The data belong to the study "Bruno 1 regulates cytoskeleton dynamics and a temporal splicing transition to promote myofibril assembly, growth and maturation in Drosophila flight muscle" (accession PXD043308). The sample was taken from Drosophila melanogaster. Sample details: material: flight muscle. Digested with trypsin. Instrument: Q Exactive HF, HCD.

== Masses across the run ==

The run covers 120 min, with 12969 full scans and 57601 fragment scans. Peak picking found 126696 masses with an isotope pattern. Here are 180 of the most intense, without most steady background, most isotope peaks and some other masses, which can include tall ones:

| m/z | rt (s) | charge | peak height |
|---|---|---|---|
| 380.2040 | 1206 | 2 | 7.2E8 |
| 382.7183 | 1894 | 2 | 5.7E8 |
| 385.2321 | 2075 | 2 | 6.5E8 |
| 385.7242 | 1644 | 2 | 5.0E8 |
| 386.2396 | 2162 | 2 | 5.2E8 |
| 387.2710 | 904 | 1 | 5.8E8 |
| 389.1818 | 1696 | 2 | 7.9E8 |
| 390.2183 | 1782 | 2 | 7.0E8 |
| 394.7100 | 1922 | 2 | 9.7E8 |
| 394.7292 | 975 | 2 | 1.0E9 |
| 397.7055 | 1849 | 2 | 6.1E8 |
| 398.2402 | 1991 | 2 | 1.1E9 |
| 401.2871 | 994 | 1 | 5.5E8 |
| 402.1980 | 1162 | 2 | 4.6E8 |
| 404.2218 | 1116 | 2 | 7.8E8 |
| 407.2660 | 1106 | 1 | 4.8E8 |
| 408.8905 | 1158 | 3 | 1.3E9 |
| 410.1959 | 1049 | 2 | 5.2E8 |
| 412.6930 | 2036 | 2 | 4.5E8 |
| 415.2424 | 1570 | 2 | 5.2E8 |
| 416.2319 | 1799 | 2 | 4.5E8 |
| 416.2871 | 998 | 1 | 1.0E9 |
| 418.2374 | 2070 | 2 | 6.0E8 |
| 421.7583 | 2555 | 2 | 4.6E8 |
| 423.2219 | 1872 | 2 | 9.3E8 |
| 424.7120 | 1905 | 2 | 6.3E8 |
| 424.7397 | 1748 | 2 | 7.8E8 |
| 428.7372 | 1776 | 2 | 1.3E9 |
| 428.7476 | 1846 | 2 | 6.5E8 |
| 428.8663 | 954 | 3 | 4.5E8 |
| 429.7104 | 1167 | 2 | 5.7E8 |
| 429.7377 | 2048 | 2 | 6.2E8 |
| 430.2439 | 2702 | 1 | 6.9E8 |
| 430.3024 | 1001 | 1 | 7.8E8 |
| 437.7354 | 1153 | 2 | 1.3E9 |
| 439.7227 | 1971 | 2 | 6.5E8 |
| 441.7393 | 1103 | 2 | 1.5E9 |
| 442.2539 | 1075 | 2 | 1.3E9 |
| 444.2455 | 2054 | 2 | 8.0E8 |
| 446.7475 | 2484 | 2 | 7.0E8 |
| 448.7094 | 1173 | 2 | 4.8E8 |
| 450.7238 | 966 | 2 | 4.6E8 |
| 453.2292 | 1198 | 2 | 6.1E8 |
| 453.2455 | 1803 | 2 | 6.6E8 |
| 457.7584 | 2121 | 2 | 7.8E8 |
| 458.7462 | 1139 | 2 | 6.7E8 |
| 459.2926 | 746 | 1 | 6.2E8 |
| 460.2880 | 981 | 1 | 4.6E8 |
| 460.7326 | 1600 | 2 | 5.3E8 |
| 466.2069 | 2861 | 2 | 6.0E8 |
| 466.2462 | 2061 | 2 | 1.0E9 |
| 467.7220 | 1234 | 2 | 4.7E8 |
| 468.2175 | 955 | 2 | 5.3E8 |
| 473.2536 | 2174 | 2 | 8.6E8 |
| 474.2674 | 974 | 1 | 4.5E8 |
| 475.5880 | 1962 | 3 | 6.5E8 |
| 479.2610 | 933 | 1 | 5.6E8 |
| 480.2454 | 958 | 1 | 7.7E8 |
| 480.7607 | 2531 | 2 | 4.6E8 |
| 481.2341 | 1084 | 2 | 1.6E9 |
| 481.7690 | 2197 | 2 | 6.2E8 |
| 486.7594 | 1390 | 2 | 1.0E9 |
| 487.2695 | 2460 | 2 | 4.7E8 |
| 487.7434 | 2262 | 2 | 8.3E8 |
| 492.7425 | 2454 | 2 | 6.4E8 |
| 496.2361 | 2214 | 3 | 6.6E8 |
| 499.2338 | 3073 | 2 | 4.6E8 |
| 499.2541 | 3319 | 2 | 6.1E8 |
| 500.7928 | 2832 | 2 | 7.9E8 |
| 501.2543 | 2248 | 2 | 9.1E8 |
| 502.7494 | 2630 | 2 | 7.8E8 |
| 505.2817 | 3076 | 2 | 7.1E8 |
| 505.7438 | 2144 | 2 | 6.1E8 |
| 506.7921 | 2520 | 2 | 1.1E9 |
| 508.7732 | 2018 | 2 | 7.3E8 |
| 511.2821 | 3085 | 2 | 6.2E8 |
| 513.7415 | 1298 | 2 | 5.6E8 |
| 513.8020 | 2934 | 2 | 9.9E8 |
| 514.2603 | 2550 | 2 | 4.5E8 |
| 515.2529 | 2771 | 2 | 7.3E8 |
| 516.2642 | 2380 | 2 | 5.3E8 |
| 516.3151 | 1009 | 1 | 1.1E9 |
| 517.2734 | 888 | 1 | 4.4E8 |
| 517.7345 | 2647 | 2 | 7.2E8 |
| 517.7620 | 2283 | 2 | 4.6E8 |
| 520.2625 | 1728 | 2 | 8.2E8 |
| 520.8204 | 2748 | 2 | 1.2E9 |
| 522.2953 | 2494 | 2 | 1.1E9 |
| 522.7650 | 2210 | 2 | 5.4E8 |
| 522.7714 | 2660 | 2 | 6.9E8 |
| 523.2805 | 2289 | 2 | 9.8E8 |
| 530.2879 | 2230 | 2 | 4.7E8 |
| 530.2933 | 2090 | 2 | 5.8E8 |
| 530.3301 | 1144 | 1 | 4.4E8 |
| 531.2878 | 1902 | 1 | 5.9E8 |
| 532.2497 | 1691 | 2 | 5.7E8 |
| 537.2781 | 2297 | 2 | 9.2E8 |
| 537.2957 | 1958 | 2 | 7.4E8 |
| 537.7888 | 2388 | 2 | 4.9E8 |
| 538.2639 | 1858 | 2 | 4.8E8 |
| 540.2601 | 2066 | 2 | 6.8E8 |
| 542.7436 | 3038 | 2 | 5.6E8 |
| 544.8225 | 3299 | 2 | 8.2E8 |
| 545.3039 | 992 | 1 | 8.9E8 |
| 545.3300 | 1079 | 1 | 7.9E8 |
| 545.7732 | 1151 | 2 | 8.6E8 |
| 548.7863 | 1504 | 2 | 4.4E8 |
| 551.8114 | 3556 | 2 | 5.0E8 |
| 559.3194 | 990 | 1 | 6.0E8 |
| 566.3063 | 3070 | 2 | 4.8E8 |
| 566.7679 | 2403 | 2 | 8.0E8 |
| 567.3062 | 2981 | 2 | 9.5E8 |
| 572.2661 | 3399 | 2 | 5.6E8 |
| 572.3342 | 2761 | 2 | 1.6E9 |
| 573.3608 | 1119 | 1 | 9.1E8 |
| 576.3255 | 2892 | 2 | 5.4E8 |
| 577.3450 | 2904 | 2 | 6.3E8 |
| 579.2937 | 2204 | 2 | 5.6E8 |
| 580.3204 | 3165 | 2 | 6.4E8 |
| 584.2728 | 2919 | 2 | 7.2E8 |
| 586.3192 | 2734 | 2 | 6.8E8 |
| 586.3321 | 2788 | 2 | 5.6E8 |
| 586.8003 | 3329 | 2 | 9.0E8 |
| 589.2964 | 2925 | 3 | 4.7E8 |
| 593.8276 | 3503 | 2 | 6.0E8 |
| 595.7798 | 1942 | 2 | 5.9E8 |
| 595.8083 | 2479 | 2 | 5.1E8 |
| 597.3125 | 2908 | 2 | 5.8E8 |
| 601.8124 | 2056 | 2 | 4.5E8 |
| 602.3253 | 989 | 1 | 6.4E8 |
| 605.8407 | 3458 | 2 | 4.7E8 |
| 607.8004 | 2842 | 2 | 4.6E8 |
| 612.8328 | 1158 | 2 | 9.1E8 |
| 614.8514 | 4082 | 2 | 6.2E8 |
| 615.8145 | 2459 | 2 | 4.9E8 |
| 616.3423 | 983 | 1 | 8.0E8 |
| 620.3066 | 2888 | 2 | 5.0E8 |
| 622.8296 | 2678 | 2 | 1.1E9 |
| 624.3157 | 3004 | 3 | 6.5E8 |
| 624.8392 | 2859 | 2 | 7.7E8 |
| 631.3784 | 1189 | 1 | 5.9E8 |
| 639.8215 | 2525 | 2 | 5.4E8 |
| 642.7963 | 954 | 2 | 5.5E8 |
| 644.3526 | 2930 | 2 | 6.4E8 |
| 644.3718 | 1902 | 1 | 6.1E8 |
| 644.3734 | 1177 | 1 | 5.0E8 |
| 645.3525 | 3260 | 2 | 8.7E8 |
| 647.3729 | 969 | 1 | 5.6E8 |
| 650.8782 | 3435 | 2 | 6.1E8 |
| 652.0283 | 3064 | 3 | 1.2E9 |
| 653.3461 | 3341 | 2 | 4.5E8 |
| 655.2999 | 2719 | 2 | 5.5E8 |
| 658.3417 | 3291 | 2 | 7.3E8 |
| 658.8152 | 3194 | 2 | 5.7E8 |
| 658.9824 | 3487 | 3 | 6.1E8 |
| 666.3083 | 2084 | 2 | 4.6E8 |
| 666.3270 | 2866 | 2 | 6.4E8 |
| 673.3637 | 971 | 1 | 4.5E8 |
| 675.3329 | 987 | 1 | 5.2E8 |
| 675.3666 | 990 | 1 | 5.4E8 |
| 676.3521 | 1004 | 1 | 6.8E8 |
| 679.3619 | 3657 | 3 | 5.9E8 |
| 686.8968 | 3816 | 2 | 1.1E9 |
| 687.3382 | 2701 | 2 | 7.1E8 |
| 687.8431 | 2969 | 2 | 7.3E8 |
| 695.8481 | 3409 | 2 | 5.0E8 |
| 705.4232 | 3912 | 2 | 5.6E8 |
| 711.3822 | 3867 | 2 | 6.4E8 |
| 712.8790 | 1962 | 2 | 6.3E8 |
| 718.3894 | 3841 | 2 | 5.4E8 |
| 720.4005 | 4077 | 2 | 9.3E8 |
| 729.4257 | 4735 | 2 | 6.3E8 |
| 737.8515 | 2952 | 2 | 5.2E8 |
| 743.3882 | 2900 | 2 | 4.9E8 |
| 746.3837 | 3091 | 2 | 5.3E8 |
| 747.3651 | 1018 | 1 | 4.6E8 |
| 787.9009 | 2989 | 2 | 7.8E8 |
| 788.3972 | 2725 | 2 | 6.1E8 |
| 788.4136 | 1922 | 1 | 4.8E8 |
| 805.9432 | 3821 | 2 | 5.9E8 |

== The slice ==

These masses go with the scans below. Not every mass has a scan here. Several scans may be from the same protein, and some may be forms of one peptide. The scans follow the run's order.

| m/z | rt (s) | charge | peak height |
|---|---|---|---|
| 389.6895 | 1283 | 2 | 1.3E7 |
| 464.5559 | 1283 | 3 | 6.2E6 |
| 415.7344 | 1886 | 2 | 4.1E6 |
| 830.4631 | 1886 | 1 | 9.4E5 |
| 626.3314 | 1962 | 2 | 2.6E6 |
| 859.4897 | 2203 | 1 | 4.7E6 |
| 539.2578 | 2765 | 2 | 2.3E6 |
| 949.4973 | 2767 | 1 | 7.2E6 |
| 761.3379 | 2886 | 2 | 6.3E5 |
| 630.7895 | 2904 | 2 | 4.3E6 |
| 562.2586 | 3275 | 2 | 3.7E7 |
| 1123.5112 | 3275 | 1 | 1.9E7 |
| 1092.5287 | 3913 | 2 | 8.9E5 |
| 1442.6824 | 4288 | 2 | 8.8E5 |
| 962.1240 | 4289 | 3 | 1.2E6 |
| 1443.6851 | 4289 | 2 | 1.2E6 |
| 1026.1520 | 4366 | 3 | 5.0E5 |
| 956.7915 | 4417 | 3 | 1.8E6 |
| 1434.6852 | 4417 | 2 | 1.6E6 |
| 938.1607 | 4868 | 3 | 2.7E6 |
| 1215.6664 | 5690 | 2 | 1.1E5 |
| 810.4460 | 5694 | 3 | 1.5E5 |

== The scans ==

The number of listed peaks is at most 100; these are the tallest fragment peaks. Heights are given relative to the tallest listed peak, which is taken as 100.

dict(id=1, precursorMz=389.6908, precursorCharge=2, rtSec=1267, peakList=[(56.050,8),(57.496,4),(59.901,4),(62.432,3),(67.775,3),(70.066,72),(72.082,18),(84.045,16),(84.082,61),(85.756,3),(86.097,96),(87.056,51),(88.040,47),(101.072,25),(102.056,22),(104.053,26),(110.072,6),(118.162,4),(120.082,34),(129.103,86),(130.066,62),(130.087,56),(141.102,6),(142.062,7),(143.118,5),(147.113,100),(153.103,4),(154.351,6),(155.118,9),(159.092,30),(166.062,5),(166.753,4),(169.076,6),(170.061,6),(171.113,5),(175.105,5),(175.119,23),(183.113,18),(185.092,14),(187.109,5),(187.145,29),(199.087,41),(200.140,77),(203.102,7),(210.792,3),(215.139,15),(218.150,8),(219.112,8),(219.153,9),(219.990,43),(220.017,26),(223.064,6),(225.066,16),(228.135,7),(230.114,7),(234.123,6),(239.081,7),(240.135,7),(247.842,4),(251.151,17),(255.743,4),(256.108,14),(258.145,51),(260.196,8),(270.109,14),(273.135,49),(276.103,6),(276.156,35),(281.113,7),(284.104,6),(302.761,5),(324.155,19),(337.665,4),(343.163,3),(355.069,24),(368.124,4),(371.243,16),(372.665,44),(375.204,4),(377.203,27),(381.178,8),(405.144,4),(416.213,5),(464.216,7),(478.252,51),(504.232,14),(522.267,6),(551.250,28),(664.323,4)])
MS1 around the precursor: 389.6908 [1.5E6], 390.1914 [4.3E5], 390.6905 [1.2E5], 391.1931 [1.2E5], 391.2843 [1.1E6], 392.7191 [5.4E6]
Interpretation: NLSGMEK
ID confidence: 80%
Source protein: Synaptosomal-associated protein 25 (Snap25, P36975), if the peptide is right
Fragment ions: {"147.11": "y1", "86.10": "imm L/I", "129.10": "y1-H2O", "200.14": "a2", "84.08": "imm K-NH3", "130.09": "y1-NH3", "258.15": "y2-H2O", "87.06": "a1", "276.16": "y2", "551.25": "y5", "104.05": "imm M", "102.06": "imm E", "324.16": "y6-NH3^2+", "84.05": "imm E-H2O", "381.18": "prec-NH3^2+", "228.14": "b2", "464.22": "y4", "276.10": "internal-SGM", "405.14": "internal-SGME"}

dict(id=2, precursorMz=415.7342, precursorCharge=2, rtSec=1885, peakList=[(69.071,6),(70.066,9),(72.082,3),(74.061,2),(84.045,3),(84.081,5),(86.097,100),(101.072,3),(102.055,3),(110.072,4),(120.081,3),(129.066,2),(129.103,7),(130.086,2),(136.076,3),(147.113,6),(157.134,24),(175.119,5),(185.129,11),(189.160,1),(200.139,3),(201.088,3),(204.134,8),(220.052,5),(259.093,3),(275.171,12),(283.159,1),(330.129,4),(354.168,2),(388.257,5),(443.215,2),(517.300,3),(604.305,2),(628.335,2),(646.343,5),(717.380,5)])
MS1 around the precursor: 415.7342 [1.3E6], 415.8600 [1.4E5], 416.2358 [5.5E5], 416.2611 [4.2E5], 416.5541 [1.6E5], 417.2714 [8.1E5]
Interpretation: IAEELAGK
ID confidence: 99%
Source protein: Protein dj-1beta (dj-1beta, Q9VA37)
Fragment ions: {"86.10": "imm L/I", "157.13": "a2", "275.17": "y3", "185.13": "b2", "204.13": "y2", "129.10": "y1-H2O", "147.11": "y1", "388.26": "y4", "84.08": "imm K-NH3", "646.34": "y6", "717.38": "y7", "330.13": "internal-AEE", "201.09": "internal-AE", "84.05": "imm E-H2O", "259.09": "internal-EE", "517.30": "y5", "102.06": "imm E", "101.07": "internal-AG-CO", "443.22": "b4", "130.09": "y1-NH3", "129.07": "internal-AG", "628.34": "y6-H2O"}

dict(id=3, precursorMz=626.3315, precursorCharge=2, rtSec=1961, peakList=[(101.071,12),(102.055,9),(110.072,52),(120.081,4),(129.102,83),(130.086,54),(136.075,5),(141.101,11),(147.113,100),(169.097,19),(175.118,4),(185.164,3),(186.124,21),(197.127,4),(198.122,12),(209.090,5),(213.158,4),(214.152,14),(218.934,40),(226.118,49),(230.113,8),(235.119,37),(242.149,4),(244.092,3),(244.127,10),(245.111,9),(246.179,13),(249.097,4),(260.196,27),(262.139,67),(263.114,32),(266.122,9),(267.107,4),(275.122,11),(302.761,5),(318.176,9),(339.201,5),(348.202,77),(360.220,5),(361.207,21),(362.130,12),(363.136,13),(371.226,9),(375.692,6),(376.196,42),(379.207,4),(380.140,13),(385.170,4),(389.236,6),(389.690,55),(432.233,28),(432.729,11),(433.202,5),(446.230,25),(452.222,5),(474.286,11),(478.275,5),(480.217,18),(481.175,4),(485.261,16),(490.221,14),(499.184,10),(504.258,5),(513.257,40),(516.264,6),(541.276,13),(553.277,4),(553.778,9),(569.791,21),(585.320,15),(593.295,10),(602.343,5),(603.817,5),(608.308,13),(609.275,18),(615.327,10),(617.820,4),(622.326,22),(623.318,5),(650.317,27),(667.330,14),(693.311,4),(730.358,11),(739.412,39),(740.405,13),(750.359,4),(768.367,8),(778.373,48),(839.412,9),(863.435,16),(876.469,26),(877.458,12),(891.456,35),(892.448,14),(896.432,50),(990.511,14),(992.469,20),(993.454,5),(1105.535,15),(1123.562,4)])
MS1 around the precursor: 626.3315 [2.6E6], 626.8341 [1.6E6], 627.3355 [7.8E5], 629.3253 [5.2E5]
Interpretation: LGK[+57.0215]GATYDEIK
ID confidence: 75%
Source protein: Glyceraldehyde-3-phosphate dehydrogenase 1 (Gapdh1, P07486), if the peptide is right
Fragment ions: {"147.11": "y1", "129.10": "y1-H2O", "130.09": "y1-NH3", "896.43": "y8", "260.20": "y2", "569.79": "y10^2+", "992.47": "b9", "863.44": "b8", "1105.54": "b10", "667.33": "y5", "541.28": "y9^2+", "371.23": "y3-H2O", "102.06": "imm E", "839.41": "y7", "230.11": "internal-GAT", "768.37": "y6", "375.69": "y6-H2O^2+", "389.24": "y3", "339.20": "b3-NH3", "136.08": "imm Y", "504.26": "y4", "553.28": "b10^2+", "750.36": "y6-H2O", "617.82": "prec-NH3^2+"}

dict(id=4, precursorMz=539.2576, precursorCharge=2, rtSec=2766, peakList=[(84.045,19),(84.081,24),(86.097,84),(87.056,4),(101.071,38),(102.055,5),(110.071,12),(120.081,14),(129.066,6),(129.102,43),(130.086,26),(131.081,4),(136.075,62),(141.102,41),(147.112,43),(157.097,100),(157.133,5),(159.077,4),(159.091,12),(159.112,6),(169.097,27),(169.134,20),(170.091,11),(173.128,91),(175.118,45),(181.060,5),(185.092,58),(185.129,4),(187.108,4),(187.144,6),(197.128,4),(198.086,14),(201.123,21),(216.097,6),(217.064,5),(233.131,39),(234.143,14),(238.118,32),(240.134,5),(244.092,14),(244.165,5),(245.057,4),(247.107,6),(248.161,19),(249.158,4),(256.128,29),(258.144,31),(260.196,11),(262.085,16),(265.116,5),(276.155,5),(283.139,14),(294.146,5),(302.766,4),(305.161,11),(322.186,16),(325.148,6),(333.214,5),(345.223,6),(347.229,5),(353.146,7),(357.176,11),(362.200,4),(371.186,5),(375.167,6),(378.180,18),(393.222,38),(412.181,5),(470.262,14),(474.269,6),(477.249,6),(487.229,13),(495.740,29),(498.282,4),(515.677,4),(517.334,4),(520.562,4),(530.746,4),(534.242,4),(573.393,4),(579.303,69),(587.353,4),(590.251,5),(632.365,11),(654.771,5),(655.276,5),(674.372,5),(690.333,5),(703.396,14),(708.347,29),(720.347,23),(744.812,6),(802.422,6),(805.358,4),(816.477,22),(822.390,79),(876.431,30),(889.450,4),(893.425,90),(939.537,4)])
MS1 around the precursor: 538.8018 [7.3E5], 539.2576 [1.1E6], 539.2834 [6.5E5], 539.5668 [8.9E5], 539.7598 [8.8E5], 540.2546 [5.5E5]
Interpretation: SPANEWAFR
ID confidence: 99%
Source protein: Odorant-binding protein 44a, isoform A (Obp44a, Q7K084)
Fragment ions: {"157.10": "a2", "893.43": "y7", "822.39": "y6", "579.30": "y4", "185.09": "b2", "175.12": "y1", "393.22": "y3", "238.12": "b3-H2O", "708.35": "y5", "256.13": "b3", "495.74": "y8^2+", "84.05": "imm E-H2O", "322.19": "y2", "283.14": "internal-PAN", "120.08": "imm F", "487.23": "y8-NH3^2+", "159.09": "imm W", "305.16": "y2-NH3", "353.15": "b4-NH3", "690.33": "y5-H2O", "412.18": "internal-PANE", "102.06": "imm E", "805.36": "y6-NH3", "87.06": "imm N", "530.75": "prec-NH3^2+"}

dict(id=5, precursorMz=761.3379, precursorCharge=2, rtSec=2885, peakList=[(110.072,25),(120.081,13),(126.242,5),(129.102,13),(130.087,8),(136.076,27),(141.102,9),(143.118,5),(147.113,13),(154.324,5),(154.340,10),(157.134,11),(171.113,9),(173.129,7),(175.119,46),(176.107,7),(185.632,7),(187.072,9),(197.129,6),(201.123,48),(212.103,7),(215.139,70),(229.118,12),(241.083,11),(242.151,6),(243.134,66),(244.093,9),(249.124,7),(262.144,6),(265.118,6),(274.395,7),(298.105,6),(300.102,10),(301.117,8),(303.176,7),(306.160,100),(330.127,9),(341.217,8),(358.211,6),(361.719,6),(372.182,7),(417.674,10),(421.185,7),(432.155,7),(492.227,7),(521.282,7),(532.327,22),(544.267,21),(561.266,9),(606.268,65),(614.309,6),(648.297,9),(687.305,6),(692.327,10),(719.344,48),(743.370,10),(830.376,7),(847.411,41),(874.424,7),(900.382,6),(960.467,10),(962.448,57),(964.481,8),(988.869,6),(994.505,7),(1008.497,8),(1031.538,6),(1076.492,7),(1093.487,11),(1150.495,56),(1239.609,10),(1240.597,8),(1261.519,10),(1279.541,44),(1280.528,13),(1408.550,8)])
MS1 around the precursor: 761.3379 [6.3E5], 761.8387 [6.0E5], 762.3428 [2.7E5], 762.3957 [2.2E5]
Interpretation: IEEGMDQINADMR
ID confidence: 99%
Source protein: Synaptosomal-associated protein 25 (Snap25, P36975)
Fragment ions: {"306.16": "y2", "215.14": "a2", "243.13": "b2", "606.27": "y5", "962.45": "y8", "1150.50": "y10", "719.34": "y6", "175.12": "y1", "1279.54": "y11", "847.41": "y7", "1093.49": "y9", "1261.52": "y11-H2O", "244.09": "internal-DQ", "187.07": "internal-EG", "301.12": "internal-NAD", "432.16": "internal-GMDQ", "372.18": "b3", "421.19": "y3", "830.38": "y7-NH3", "492.23": "y4", "242.15": "internal-QI"}

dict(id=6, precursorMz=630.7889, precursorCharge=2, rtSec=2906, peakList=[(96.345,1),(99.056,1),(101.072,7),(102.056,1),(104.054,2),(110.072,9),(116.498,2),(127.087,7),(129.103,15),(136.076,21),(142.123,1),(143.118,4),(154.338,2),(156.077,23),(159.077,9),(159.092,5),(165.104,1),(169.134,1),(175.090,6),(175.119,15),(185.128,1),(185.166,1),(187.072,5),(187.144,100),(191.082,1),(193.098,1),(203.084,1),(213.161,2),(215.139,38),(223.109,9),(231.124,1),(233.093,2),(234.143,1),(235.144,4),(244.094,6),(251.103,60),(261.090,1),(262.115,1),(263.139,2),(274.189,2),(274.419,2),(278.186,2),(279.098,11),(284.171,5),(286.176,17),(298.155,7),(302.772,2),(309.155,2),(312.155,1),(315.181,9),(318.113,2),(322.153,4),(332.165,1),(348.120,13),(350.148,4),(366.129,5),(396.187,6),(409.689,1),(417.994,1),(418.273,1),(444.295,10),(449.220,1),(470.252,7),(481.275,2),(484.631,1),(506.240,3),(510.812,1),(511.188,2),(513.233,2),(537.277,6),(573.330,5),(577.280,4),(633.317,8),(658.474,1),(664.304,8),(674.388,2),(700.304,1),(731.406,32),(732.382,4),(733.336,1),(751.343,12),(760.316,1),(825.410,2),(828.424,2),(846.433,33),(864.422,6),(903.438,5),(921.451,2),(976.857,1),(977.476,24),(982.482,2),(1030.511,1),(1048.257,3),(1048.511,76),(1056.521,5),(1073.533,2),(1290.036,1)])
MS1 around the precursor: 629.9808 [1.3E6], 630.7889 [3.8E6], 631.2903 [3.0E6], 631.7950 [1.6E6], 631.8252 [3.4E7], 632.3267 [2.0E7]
Interpretation: DYSYVYWKH
ID confidence: 99%
Source protein: Paramyosin, isoform E (Prm, M9NDM6)
Fragment ions: {"251.10": "a2", "156.08": "y1", "136.08": "imm Y", "348.12": "b3-H2O", "279.10": "b2", "110.07": "imm H", "633.32": "y4", "470.25": "y3", "284.17": "y2", "159.09": "imm W", "366.13": "b3", "732.38": "y5", "511.19": "b4-H2O", "982.48": "y7", "513.23": "internal-YSYV", "261.09": "b2-H2O", "449.22": "internal-VYW"}

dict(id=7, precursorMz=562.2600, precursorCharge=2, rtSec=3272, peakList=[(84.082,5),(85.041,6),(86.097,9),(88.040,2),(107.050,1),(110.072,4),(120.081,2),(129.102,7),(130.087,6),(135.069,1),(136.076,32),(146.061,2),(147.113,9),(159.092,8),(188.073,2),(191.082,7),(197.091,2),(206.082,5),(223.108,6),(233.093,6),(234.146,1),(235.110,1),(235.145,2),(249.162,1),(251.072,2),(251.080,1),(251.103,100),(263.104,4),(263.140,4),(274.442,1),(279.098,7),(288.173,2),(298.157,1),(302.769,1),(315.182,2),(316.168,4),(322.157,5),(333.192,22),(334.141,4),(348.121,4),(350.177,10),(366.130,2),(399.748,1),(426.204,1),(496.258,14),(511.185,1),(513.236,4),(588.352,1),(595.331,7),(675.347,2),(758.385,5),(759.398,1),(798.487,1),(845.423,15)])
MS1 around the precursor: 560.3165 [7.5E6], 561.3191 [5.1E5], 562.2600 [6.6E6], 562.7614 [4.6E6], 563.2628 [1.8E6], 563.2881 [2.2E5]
Relative to scan 6, this peptide measures about 137.06 Da lighter. The peaks in common include scan 6's b2 and b3. Moved by the same mass: that scan's y2 to 147.11 (y1 here), y3 to 333.19 (y2 here), y4 to 496.26 (y3 here), y5 to 595.33 (y4 here), y7 to 845.42 (y6 here).
Interpretation: DYSYVYWK
ID confidence: 99%
Source protein: Paramyosin, isoform E (Prm, M9NDM6)
Fragment ions: {"251.10": "a2", "136.08": "imm Y", "333.19": "y2", "845.42": "y6", "496.26": "y3", "147.11": "y1", "159.09": "imm W", "595.33": "y4", "129.10": "y1-H2O", "279.10": "b2", "130.09": "y1-NH3", "84.08": "imm K-NH3", "758.39": "y5", "348.12": "b3-H2O", "513.24": "internal-YSYV", "263.14": "internal-YV", "316.17": "y2-NH3", "88.04": "a1", "235.15": "internal-YV-CO", "366.13": "b3", "315.18": "y2-H2O", "511.19": "b4-H2O", "426.20": "internal-YVY"}

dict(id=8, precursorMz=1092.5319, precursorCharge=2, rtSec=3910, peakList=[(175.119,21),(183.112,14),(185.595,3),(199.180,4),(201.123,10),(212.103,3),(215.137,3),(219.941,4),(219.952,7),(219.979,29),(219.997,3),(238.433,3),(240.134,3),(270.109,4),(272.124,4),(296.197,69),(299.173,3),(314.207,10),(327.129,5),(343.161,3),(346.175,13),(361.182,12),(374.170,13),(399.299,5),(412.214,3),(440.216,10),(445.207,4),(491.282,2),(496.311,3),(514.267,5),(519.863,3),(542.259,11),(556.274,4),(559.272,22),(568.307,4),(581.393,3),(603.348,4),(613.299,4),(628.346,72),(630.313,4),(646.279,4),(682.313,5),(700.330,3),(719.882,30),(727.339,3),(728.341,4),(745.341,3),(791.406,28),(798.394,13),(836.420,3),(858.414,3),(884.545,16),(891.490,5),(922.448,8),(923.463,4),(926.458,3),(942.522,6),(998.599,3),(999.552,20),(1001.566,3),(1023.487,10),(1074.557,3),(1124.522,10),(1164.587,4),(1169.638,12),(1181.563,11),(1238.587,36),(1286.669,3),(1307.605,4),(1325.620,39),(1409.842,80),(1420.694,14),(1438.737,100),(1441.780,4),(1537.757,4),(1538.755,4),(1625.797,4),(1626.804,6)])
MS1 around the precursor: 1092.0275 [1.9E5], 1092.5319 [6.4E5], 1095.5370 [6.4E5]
Interpretation: no reliable match

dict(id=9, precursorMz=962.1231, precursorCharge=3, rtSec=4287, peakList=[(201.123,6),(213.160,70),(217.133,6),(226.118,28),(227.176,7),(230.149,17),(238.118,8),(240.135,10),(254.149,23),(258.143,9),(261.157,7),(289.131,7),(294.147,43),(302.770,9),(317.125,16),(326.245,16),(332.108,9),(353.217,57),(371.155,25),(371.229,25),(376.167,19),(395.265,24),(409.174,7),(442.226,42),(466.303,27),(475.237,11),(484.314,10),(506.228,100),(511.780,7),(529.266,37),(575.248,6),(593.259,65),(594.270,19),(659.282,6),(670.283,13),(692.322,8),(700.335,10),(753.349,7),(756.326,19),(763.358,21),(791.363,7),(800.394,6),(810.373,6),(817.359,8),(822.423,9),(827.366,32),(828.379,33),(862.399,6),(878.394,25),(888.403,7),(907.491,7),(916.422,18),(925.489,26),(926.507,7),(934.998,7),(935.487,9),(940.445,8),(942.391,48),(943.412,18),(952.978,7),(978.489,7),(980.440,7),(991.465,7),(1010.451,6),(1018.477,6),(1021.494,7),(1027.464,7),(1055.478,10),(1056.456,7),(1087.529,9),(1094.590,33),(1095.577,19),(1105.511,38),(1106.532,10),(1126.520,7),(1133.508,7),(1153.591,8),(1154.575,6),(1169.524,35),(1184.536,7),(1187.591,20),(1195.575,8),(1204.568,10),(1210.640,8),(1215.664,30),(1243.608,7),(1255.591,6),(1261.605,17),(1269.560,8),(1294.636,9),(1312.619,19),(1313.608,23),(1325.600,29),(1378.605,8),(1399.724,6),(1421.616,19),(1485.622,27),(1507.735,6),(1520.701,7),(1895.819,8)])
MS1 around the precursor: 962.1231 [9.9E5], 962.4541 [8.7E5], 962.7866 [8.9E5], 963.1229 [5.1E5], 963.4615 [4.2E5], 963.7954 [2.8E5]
Interpretation: VIISAPSADAPMFVC[+57.0215]GVNLDAYSPDM[+15.9949]K
ID confidence: 99%
Source protein: Glyceraldehyde-3-phosphate dehydrogenase 1 (Gapdh1, P07486)
Fragment ions: {"506.23": "y4", "213.16": "b2", "593.26": "y5", "942.39": "y8", "294.15": "y2", "442.23": "y4-CH4SO", "1105.51": "y10-CH4SO", "1169.52": "y10", "827.37": "y7", "1325.60": "y12", "1485.62": "y13", "466.30": "b5-H2O", "925.49": "b10", "371.16": "internal-PSAD", "878.39": "y8-CH4SO", "395.27": "b4-H2O", "763.36": "y7-CH4SO", "756.33": "y6", "376.17": "internal-PMF", "230.15": "y2-CH4SO", "1261.61": "y12-CH4SO", "326.25": "b3", "317.13": "internal-VC[+57.0215]G", "475.24": "internal-PMFV", "484.31": "b5", "1055.48": "y9", "692.32": "y6-CH4SO", "1153.59": "b12", "980.44": "y17^2+", "409.17": "y3", "907.49": "b10-H2O", "1520.70": "y14-CH4SO", "575.25": "y5-H2O", "1399.72": "b14"}

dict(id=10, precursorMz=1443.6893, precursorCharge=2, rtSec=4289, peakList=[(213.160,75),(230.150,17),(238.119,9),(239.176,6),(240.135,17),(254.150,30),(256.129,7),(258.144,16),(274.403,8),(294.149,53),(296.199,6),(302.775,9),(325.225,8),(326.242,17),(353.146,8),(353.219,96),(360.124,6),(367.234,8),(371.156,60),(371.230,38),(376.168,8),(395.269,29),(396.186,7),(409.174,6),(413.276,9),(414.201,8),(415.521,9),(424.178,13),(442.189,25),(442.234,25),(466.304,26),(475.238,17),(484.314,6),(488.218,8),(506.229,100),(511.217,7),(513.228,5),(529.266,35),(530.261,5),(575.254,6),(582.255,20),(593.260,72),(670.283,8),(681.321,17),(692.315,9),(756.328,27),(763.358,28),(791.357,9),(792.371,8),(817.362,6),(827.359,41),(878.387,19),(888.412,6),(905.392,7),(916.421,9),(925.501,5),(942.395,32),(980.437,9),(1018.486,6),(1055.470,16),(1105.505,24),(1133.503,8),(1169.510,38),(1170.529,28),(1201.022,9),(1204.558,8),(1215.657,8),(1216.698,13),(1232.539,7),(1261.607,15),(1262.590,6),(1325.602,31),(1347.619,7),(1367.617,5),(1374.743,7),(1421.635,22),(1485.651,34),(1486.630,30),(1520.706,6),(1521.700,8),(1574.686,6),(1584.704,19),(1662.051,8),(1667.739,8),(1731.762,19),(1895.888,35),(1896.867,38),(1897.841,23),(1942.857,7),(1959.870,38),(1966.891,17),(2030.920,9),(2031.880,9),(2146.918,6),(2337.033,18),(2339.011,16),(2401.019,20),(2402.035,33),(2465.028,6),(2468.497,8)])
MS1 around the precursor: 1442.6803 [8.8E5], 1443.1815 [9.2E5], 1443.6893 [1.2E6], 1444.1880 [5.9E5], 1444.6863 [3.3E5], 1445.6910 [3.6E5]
Interpretation: VIISAPSADAPMFVC[+57.0215]GVNLDAYSPDM[+15.9949]K at M+2
ID confidence: 99%
Source protein: Glyceraldehyde-3-phosphate dehydrogenase 1 (Gapdh1, P07486)
Fragment ions: {"506.23": "y4", "213.16": "b2", "593.26": "y5", "371.16": "internal-PSAD", "294.15": "y2", "827.36": "y7", "1959.87": "y17", "1169.51": "y10", "529.27": "y5-CH4SO", "1485.65": "y13", "942.40": "y8", "1325.60": "y12", "395.27": "b4-H2O", "763.36": "y7-CH4SO", "756.33": "y6", "466.30": "b5-H2O", "1421.64": "y13-CH4SO", "878.39": "y8-CH4SO", "1731.76": "y15", "1584.70": "y14", "326.24": "b3", "475.24": "internal-PMFV", "230.15": "y2-CH4SO", "1055.47": "y9", "1261.61": "y12-CH4SO", "2030.92": "y18", "980.44": "y17^2+", "413.28": "b4", "238.12": "internal-SAP-H2O", "1201.02": "y22^2+", "376.17": "internal-PMF", "1521.70": "y14-CH4SO isotope", "414.20": "internal-NLDA", "488.22": "y4-H2O", "256.13": "internal-SAP", "1942.86": "y17-NH3", "484.31": "b5", "1520.71": "y14-CH4SO", "360.12": "internal-PDM[+15.9949]", "575.25": "y5-H2O", "409.17": "y3", "925.50": "b10"}

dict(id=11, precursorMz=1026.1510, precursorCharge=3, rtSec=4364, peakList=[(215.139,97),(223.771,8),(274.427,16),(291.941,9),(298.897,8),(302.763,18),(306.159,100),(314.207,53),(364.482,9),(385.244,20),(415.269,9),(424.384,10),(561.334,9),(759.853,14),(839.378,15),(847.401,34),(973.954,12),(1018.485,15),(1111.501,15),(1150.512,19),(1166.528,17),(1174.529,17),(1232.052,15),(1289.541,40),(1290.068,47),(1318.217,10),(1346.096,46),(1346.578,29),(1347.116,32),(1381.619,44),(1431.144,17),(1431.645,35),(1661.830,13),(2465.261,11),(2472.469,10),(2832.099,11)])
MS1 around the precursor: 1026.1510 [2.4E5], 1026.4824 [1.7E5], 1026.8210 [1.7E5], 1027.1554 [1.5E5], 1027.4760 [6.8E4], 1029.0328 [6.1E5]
Interpretation: TLVALDDQGEQLDRIEEGMDQINADMR at M+1
ID confidence: 90%
Source protein: Synaptosomal-associated protein 25 (Snap25, P36975)
Fragment ions: {"306.16": "y2", "215.14": "b2", "314.21": "b3", "1346.10": "y23^2+", "1381.62": "y24^2+", "1289.54": "y22^2+", "1431.65": "y25^2+ isotope", "847.40": "y7", "385.24": "b4", "1150.51": "y10", "1431.14": "y25^2+", "1174.53": "y20^2+", "1232.05": "y21^2+", "839.38": "y14^2+"}

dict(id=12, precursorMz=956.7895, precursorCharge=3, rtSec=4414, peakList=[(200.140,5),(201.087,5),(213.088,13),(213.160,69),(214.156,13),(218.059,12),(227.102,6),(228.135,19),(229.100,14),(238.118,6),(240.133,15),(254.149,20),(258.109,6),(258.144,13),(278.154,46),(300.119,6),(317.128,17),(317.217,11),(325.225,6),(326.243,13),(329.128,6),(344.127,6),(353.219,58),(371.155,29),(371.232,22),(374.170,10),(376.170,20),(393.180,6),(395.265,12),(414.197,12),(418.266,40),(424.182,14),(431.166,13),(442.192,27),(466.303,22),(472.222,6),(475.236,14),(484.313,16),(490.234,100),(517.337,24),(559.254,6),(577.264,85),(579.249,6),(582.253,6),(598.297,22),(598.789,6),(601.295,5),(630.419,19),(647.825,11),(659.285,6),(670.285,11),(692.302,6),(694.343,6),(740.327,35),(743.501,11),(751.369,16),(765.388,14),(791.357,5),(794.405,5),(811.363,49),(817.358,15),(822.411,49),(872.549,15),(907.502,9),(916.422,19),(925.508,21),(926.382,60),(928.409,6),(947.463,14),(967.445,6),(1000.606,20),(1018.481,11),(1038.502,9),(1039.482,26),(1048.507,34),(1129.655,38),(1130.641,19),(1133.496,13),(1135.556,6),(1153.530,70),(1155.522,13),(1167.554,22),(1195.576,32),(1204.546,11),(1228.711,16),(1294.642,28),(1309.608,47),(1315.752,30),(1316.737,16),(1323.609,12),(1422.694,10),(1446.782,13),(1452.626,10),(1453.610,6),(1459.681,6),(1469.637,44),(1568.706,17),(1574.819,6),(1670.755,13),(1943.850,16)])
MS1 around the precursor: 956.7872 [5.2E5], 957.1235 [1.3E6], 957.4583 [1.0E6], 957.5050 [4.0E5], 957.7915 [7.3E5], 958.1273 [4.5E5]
Relative to scan 9, this peptide measures about 16.00 Da lighter. Recurring here: scan 9's b2, b3, b5 and b10. Moved by the same mass: that scan's y2 to 278.15, y3 to 393.18, y4 to 490.23, y5 to 577.26, y6 to 740.33.
Interpretation: VIISAPSADAPMFVC[+57.0215]GVNLDAYSPDMK
ID confidence: 99%
Source protein: Glyceraldehyde-3-phosphate dehydrogenase 1 (Gapdh1, P07486)
Fragment ions: {"490.23": "y4", "577.26": "y5", "1153.53": "y10", "213.16": "b2", "926.38": "y8", "811.36": "y7", "1309.61": "y12", "278.15": "y2", "1469.64": "y13", "740.33": "y6", "371.16": "internal-PSAD", "442.19": "internal-PSADA", "1039.48": "y9", "466.30": "b5-H2O", "925.51": "b10", "376.17": "internal-PMF", "228.14": "internal-NL", "317.13": "internal-VC[+57.0215]G", "1568.71": "y14", "1943.85": "y17", "484.31": "b5", "475.24": "internal-PMFV", "229.10": "internal-PM", "213.09": "internal-PD", "326.24": "b3", "414.20": "internal-NLDA", "218.06": "internal-C[+57.0215]G", "395.27": "b4-H2O", "1452.63": "y13-NH3", "300.12": "internal-SPD", "344.13": "internal-PDM", "393.18": "y3", "559.25": "y5-H2O", "472.22": "y4-H2O", "258.11": "internal-ADA", "200.14": "internal-NL-CO"}

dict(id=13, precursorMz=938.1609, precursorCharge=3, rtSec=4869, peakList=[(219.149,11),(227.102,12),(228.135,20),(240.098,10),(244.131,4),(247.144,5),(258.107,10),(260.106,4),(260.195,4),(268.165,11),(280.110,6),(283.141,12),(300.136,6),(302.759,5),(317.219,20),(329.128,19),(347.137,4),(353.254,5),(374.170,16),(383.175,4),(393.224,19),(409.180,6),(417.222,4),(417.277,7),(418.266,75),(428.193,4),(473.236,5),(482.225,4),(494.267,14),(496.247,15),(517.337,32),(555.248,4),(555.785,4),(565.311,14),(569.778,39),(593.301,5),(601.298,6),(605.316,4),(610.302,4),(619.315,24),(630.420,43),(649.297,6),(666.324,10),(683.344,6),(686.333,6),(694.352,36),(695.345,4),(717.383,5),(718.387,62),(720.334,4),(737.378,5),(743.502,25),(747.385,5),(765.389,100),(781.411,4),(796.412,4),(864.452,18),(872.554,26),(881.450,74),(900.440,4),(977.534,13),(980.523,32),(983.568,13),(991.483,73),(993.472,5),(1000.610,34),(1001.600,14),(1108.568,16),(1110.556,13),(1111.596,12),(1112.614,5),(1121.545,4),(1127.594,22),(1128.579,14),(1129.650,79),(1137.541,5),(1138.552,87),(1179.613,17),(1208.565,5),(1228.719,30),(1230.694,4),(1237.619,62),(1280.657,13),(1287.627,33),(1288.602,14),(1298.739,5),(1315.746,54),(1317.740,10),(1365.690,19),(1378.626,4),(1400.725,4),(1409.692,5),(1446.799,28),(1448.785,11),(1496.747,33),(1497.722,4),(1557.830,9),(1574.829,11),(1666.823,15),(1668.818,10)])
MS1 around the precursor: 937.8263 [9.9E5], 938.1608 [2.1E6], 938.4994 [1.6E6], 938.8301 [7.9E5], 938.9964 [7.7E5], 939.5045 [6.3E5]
Interpretation: not identified

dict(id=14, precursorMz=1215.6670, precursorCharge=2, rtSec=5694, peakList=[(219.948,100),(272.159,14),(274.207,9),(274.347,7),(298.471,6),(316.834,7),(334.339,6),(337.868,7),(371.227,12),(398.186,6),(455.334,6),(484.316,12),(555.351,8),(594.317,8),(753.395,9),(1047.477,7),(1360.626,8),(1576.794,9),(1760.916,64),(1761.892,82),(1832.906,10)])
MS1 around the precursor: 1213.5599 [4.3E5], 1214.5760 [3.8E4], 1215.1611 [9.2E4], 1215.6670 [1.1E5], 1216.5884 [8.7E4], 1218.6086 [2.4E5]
Interpretation: SALVILAPGAEEMEFIIAADVLR at M+2
ID confidence: 60%
Source protein: Protein dj-1beta (dj-1beta, Q9VA37), if the peptide is right
Fragment ions: {"1760.92": "y16", "272.16": "b3", "371.23": "b4", "484.32": "b5"}

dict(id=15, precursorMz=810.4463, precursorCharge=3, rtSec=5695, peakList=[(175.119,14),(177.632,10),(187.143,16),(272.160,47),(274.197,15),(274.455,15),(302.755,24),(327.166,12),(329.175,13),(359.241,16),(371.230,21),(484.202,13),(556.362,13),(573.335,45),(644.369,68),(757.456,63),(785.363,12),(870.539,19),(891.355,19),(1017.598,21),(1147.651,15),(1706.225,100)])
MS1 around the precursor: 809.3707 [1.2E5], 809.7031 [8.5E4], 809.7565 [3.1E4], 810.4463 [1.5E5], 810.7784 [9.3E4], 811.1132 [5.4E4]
Interpretation: SALVILAPGAEEMEFIIAADVLR at M+1
ID confidence: 90%
Source protein: Protein dj-1beta (dj-1beta, Q9VA37)
Fragment ions: {"644.37": "y6", "757.46": "y7", "272.16": "b3", "573.34": "y5", "371.23": "b4", "870.54": "y8", "175.12": "y1", "484.20": "internal-PGAEE"}

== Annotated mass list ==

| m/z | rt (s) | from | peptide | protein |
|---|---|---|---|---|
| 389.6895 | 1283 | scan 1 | NLSGMEK (uncertain) | Snap25, if the peptide is right |
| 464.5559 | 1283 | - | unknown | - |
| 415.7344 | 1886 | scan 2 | IAEELAGK | dj-1beta |
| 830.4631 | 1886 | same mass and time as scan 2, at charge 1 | IAEELAGK | dj-1beta |
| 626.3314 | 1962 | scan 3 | LGK[+57.0215]GATYDEIK (uncertain) | Gapdh1, if the peptide is right |
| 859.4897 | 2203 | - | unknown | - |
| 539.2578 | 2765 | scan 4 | SPANEWAFR | Obp44a |
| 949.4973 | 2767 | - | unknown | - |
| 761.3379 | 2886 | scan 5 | IEEGMDQINADMR | Snap25 |
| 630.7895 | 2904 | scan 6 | DYSYVYWKH | Prm |
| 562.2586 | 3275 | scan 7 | DYSYVYWK | Prm |
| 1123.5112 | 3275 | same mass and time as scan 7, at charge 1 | DYSYVYWK | Prm |
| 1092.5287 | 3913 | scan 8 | unknown | - |
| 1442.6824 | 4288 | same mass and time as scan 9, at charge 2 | VIISAPSADAPMFVC[+57.0215]GVNLDAYSPDM[+15.9949]K | Gapdh1 |
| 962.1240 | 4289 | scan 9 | VIISAPSADAPMFVC[+57.0215]GVNLDAYSPDM[+15.9949]K | Gapdh1 |
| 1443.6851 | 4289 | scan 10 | VIISAPSADAPMFVC[+57.0215]GVNLDAYSPDM[+15.9949]K at M+2 | Gapdh1 |
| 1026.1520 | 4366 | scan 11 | TLVALDDQGEQLDRIEEGMDQINADMR at M+1 | Snap25 |
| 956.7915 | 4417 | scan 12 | VIISAPSADAPMFVC[+57.0215]GVNLDAYSPDMK | Gapdh1 |
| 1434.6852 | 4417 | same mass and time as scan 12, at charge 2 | VIISAPSADAPMFVC[+57.0215]GVNLDAYSPDMK | Gapdh1 |
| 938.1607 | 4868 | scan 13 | unknown | - |
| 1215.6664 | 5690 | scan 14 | SALVILAPGAEEMEFIIAADVLR at M+2 (uncertain) | dj-1beta, if the peptide is right |
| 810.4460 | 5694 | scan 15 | SALVILAPGAEEMEFIIAADVLR at M+1 | dj-1beta |

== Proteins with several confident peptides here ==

- Scans 2 and 15: 2 peptides of Protein dj-1beta (dj-1beta, Q9VA37). These scans cover residues 4-26 and 165-172 of its 187 residues. Scan 14 may belong here too.
- Scans 5 and 11: 2 peptides of Synaptosomal-associated protein 25 (Snap25, P36975). These scans cover residues 53-79 of its 212 residues. Scan 1 may belong here too.
- Scans 6 and 7: 2 peptides of Paramyosin, isoform E (Prm, M9NDM6). These scans cover residues 299-307 of its 307 residues.